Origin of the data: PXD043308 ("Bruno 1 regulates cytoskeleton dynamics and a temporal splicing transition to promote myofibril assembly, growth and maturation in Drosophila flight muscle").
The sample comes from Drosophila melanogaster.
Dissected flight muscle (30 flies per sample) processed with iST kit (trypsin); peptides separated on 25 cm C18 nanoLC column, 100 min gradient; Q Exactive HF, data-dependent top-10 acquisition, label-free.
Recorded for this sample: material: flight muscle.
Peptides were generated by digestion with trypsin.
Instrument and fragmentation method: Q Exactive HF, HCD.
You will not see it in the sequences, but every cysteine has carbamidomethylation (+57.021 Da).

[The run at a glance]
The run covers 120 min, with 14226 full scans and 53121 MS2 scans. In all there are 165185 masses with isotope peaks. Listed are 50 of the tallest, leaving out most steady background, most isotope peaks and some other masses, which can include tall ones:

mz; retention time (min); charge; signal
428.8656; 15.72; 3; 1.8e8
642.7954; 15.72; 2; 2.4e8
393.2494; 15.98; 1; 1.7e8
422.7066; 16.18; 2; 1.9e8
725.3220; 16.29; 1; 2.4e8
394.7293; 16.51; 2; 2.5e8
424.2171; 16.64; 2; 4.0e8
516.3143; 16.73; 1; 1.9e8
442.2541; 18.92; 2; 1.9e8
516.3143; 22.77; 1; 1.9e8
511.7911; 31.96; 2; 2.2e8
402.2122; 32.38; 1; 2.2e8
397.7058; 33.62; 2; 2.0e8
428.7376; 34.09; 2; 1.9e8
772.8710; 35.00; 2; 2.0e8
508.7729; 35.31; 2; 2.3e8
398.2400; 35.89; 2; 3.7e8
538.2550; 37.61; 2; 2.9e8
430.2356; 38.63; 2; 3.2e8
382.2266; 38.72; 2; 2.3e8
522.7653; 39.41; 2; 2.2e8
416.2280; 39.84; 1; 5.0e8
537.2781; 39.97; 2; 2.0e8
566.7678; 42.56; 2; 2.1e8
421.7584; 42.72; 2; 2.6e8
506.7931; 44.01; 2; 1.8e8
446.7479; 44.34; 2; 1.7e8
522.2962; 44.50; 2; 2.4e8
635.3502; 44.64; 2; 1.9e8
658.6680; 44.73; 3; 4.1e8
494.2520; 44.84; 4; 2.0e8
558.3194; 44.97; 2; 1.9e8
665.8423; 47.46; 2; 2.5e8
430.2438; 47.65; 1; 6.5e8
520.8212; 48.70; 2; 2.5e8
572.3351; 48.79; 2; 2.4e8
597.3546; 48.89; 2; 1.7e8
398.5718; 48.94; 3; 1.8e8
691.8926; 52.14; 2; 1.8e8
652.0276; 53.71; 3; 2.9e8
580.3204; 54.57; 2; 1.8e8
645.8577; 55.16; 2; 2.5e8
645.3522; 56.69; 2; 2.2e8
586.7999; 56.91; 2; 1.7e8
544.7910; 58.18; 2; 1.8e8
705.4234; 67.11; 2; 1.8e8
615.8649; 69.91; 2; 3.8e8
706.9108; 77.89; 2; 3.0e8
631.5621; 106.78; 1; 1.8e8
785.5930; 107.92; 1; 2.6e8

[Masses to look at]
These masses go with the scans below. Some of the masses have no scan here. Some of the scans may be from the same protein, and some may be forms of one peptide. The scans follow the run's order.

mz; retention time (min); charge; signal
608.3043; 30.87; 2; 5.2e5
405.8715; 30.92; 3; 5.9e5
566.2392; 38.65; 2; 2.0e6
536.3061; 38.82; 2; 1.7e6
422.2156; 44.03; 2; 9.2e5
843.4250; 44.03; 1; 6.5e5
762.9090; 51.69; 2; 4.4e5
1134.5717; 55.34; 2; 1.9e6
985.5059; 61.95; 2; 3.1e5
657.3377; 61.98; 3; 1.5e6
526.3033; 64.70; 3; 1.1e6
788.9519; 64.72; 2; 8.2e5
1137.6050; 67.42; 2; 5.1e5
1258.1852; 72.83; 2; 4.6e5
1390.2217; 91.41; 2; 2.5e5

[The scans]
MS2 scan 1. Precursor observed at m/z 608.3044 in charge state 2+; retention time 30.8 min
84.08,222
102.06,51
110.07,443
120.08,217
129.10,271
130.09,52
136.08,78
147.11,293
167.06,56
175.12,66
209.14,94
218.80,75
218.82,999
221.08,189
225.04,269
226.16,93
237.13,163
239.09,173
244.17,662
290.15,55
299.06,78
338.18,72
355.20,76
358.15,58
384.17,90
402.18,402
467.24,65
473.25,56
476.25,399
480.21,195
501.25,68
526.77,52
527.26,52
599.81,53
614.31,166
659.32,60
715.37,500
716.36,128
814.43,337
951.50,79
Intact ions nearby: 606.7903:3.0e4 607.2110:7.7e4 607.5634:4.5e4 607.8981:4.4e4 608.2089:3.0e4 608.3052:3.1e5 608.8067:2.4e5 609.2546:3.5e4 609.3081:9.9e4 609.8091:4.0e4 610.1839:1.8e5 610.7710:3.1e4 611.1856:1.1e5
Fragment ions: y2 244.17; y7 715.37; immonium H 110.07; b3 402.18; y9++ 476.25; y8 814.43; y1 147.11; y1-H2O 129.10; immonium K-NH3 84.08; y6 614.31; internal-HV 237.13; internal-HV-CO 209.14; y2-H2O 226.16; b3-H2O 384.17; y9 951.50; immonium Y 136.08; y3-H2O 355.20; internal-THV 338.18; b4 501.25; y9-H2O++ 467.24; b6 659.32; a4 473.25; y1-NH3 130.09; y10++ 526.77; immonium E 102.06
Call: YTHVTGPSEPK, very high
Protein: FI04003p (CG1371-RA, B9EQR0)

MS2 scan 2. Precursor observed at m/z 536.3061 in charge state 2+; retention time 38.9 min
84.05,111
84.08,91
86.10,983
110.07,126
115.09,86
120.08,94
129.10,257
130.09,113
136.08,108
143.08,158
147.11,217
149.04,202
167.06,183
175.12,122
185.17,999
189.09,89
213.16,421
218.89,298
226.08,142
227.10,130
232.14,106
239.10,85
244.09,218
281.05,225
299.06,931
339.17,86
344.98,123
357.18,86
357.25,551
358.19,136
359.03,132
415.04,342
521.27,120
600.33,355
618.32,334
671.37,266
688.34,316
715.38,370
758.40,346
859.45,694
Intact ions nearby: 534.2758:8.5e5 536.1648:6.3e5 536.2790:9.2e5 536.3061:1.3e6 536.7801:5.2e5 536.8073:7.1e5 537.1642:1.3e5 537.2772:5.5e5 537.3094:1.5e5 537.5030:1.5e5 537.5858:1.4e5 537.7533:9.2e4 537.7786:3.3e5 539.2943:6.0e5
Fragment ions: a2 185.17; immonium L/I 86.10; y9 859.45; y3 357.25; b2 213.16; y6 600.33; y8 758.40; y7 671.37; y1-H2O 129.10; y1 147.11; internal-EP 227.10; y1-NH3 130.09; immonium E-H2O 84.05; immonium K-NH3 84.08; internal-TS 189.09
Call: VLTSAGGEPLK, very high
Protein: FI04003p (CG1371-RA, B9EQR0)
Probably co-isolated: QDLPPPGGYK, charge 2, m/z 536.28; its peaks: b2 244.09; b3 357.18; y5 521.27; y6 618.32; y7 715.38

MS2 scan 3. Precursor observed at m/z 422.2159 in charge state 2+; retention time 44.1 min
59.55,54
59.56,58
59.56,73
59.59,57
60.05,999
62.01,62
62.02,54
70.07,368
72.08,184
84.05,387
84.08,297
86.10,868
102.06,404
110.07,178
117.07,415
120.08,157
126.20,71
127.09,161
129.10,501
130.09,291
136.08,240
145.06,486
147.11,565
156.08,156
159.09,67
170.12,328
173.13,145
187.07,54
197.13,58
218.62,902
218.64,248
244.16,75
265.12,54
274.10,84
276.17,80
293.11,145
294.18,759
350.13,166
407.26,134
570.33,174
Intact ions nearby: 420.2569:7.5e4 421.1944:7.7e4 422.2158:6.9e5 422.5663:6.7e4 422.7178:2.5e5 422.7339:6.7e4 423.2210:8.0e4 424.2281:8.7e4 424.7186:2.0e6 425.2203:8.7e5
Fragment ions: a1 60.05; immonium L/I 86.10; y2 294.18; y1 147.11; y1-H2O 129.10; b2 145.06; a2 117.07; immonium E 102.06; immonium E-H2O 84.05; immonium K-NH3 84.08; y1-NH3 130.09; immonium Y 136.08; y4 570.33; internal-GEY 350.13; immonium F 120.08; internal-EY 293.11; y3 407.26; b3 274.10; y2-H2O 276.17; internal-GE 187.07; internal-EY-CO 265.12
Call: SGEYIFK, very high
Protein: FI04003p (CG1371-RA, B9EQR0)

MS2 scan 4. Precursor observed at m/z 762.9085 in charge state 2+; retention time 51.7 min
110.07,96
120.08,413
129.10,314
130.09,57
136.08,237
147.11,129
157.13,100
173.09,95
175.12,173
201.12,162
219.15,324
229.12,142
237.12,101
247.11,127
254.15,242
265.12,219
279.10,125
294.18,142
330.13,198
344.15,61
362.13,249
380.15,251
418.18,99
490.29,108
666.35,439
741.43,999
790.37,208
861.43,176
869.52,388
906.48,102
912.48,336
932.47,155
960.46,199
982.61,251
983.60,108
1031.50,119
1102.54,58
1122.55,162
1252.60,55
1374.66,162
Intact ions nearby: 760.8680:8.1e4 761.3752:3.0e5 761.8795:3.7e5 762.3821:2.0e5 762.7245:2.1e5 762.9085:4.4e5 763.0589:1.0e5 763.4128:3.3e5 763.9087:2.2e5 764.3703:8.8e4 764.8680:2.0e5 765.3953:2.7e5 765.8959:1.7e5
Fragment ions: y6 741.43; y7 869.52; b3 380.15; y8 982.61; b3-H2O 362.13; immonium Y 136.08; y1 175.12; b2 279.10
Call: YDTYLKPEQVLR, very high
Protein: FI04003p (CG1371-RA, B9EQR0)

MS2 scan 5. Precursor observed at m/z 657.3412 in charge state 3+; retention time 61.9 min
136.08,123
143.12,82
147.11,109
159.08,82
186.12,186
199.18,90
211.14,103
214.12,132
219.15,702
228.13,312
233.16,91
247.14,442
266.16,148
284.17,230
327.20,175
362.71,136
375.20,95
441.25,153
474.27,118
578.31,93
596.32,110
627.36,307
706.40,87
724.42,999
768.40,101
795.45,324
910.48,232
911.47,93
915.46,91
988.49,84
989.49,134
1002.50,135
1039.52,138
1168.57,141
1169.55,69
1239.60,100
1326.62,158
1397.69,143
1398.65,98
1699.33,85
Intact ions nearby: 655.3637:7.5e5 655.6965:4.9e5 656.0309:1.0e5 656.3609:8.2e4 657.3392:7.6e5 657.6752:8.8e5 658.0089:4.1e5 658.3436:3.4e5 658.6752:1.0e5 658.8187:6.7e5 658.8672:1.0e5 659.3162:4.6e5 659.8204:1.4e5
Fragment ions: y6 724.42; a2 219.15; b2 247.14; y7 795.45; internal-LN 228.13; y5 627.36; y8 910.48; y2 284.17; internal-NV-CO 186.12; internal-LNV 327.20; y12 1326.62; y2-H2O 266.16; y13 1397.69; y10 1168.57; y9 1039.52; y6++ 362.71; internal-NV 214.12; b4 474.27; y1 147.11; y11 1239.60; internal-FLN 375.20; internal-PPFVH 578.31; internal-AS 159.08
Call: VFLNVASAEEDAPPFVHK, very high
Protein: FI04003p (CG1371-RA, B9EQR0)

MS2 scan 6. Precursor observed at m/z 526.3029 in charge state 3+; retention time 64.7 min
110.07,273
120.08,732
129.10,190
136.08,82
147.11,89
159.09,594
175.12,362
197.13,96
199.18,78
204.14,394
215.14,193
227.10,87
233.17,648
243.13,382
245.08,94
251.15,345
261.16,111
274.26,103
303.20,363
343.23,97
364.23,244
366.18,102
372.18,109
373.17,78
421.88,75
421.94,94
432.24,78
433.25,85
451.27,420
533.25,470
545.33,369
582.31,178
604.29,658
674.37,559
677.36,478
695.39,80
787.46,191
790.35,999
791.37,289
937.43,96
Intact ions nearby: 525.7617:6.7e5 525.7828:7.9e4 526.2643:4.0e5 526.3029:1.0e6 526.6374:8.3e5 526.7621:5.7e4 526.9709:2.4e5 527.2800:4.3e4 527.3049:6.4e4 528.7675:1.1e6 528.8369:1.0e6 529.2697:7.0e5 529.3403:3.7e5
Fragment ions: y6 674.37; b6 677.36; b4 451.27; y2 204.14; y5 545.33; y3 303.20; b2 251.15; immonium H 110.07; b3 364.23; y7 787.46; y1-H2O 129.10; internal-ELE 372.18; y1 147.11; b4-H2O 433.25; internal-PELLEL 695.39; y4 432.24
Call: LHLSPELLELEVGK, very high
Protein: FI04003p (CG1371-RA, B9EQR0)

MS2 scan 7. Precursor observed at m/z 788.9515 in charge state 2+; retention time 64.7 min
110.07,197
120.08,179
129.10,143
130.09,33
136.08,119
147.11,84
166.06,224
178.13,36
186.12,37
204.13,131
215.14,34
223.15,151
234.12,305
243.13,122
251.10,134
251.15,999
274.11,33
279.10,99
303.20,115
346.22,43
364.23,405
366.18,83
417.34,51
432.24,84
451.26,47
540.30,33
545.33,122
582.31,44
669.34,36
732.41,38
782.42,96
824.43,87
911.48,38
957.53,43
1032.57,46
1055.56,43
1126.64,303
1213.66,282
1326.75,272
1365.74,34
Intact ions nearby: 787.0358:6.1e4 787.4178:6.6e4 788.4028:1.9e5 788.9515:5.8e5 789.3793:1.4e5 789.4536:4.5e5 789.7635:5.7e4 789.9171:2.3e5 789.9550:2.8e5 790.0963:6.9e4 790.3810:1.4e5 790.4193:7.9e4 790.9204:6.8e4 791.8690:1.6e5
Same neutral mass as scan 6, at another charge and at about the same time. Shared peaks include that scan's b2, b3, b4, y1, y2, y3, y4 and y5.
Fragment ions: b2 251.15; b3 364.23; y10 1126.64; y11 1213.66; y12 1326.75; immonium H 110.07; a2 223.15; y1-H2O 129.10; y2 204.13; y5 545.33; internal-EL 243.13; y3 303.20; y4 432.24; y1 147.11; b4 451.26; b9 1032.57; internal-PELLE 582.31; b3-H2O 346.22; y13++ 732.41; y2-H2O 186.12; internal-EL-CO 215.14; y1-NH3 130.09
Call: LHLSPELLELEVGK, very high
Protein: FI04003p (CG1371-RA, B9EQR0)

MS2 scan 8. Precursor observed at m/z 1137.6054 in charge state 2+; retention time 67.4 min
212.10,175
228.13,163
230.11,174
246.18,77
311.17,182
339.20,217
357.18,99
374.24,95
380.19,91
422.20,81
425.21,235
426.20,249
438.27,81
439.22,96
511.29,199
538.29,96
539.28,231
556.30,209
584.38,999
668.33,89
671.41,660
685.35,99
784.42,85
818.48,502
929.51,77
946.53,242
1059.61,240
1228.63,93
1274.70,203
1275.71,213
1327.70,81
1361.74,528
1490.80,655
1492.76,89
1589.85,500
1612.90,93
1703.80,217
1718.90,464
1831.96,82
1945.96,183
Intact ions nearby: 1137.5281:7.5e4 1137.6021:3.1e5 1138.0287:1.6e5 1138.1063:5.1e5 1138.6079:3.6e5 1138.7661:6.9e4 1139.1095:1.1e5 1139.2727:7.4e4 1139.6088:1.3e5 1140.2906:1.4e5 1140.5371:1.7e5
Fragment ions: y5 584.38; y6 671.41; y13 1490.80; y12 1361.74; y7 818.48; y14 1589.85; y15 1718.90; b5-NH3 426.20; y8 946.53; y9 1059.61; b5-H2O 425.21; b6-NH3 539.28; internal-PLQ 339.20; y11 isotope 1275.71; b6 556.30; y11 1274.70; b4-H2O 311.17; b3-H2O 212.10; b3 230.11; internal-NI 228.13; b7 685.35; internal-NIE 357.18; b6-H2O 538.29; y3 374.24; b7-NH3 668.33; b8 784.42; y16 1831.96; internal-PLQV 438.27; y8-NH3 929.51; y2 246.18
Call: AGTVNIEVESSQLQFSPLQVK, very high
Protein: FI04003p (CG1371-RA, B9EQR0)

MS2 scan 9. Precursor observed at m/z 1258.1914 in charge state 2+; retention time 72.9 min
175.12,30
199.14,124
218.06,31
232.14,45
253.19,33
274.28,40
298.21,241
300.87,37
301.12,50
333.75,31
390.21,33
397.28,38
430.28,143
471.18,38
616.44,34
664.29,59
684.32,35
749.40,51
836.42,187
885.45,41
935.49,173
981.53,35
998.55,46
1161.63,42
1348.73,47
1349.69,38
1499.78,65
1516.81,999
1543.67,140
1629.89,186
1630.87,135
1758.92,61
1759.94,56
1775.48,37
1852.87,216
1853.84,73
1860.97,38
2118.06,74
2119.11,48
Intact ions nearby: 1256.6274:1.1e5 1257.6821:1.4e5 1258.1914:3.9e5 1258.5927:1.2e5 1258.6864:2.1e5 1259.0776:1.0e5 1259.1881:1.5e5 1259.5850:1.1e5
Fragment ions: y15 1516.81; b3 298.21; y8 836.42; y16 1629.89; y9 935.49; y4 430.28; b2 199.14; y21 2118.06; y15-NH3 1499.78; y17 1758.92; y7 749.40; y13 1348.73; b10 998.55; y2 232.14; b9 885.45; b14-H2O 1349.69; b4 397.28; b10-NH3 981.53; y1 175.12
Call: VVVVSGNTELPANSLVVSGFDVVGR as its M+1 isotope, very high
Protein: FI04003p (CG1371-RA, B9EQR0)

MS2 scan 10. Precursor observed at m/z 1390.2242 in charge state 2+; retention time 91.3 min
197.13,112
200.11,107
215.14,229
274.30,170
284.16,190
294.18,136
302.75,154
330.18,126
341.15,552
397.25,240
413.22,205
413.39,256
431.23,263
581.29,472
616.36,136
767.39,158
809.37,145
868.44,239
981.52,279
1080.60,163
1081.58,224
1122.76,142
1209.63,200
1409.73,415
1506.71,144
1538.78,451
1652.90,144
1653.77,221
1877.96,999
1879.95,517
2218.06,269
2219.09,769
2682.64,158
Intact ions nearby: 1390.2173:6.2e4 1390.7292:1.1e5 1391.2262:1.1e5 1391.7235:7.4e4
Fragment ions: y17 1877.96; internal-PDQ 341.15; y5 581.29; y14 1538.78; y13 1409.73; y9 981.52; y20 2218.06; b4-H2O 397.25; y8 868.44; b2 215.14; y11 1209.63; y10 1080.60; y7 767.39; y2 294.18; b2-H2O 197.13
Call: ITLSFPDQPELESLEVLTSVTGEFK, high
Protein: FI04003p (CG1371-RA, B9EQR0)

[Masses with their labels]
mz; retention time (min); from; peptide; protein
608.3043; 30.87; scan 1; YTHVTGPSEPK; FI04003p (B9EQR0)
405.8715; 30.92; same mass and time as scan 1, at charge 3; YTHVTGPSEPK; FI04003p (B9EQR0)
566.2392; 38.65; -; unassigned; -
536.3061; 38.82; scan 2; VLTSAGGEPLK; FI04003p (B9EQR0)
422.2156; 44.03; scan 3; SGEYIFK; FI04003p (B9EQR0)
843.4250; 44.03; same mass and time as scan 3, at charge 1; SGEYIFK; FI04003p (B9EQR0)
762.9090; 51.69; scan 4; YDTYLKPEQVLR; FI04003p (B9EQR0)
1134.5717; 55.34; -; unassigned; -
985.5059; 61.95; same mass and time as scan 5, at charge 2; VFLNVASAEEDAPPFVHK; FI04003p (B9EQR0)
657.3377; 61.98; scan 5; VFLNVASAEEDAPPFVHK; FI04003p (B9EQR0)
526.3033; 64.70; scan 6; LHLSPELLELEVGK; FI04003p (B9EQR0)
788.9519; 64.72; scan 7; LHLSPELLELEVGK; FI04003p (B9EQR0)
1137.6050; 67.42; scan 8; AGTVNIEVESSQLQFSPLQVK; FI04003p (B9EQR0)
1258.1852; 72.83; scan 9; VVVVSGNTELPANSLVVSGFDVVGR as its M+1 isotope; FI04003p (B9EQR0)
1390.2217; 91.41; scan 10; ITLSFPDQPELESLEVLTSVTGEFK; FI04003p (B9EQR0)

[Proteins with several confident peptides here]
- Scans 1, 2, 3, 4, 5, 6, 7, 8, 9 and 10: 9 peptides of FI04003p (CG1371-RA, B9EQR0). These scans cover residues 187-211, 266-272, 292-305, 325-335, 362-382, 556-573, 589-599, 705-716 and 767-791 of its 1200 residues.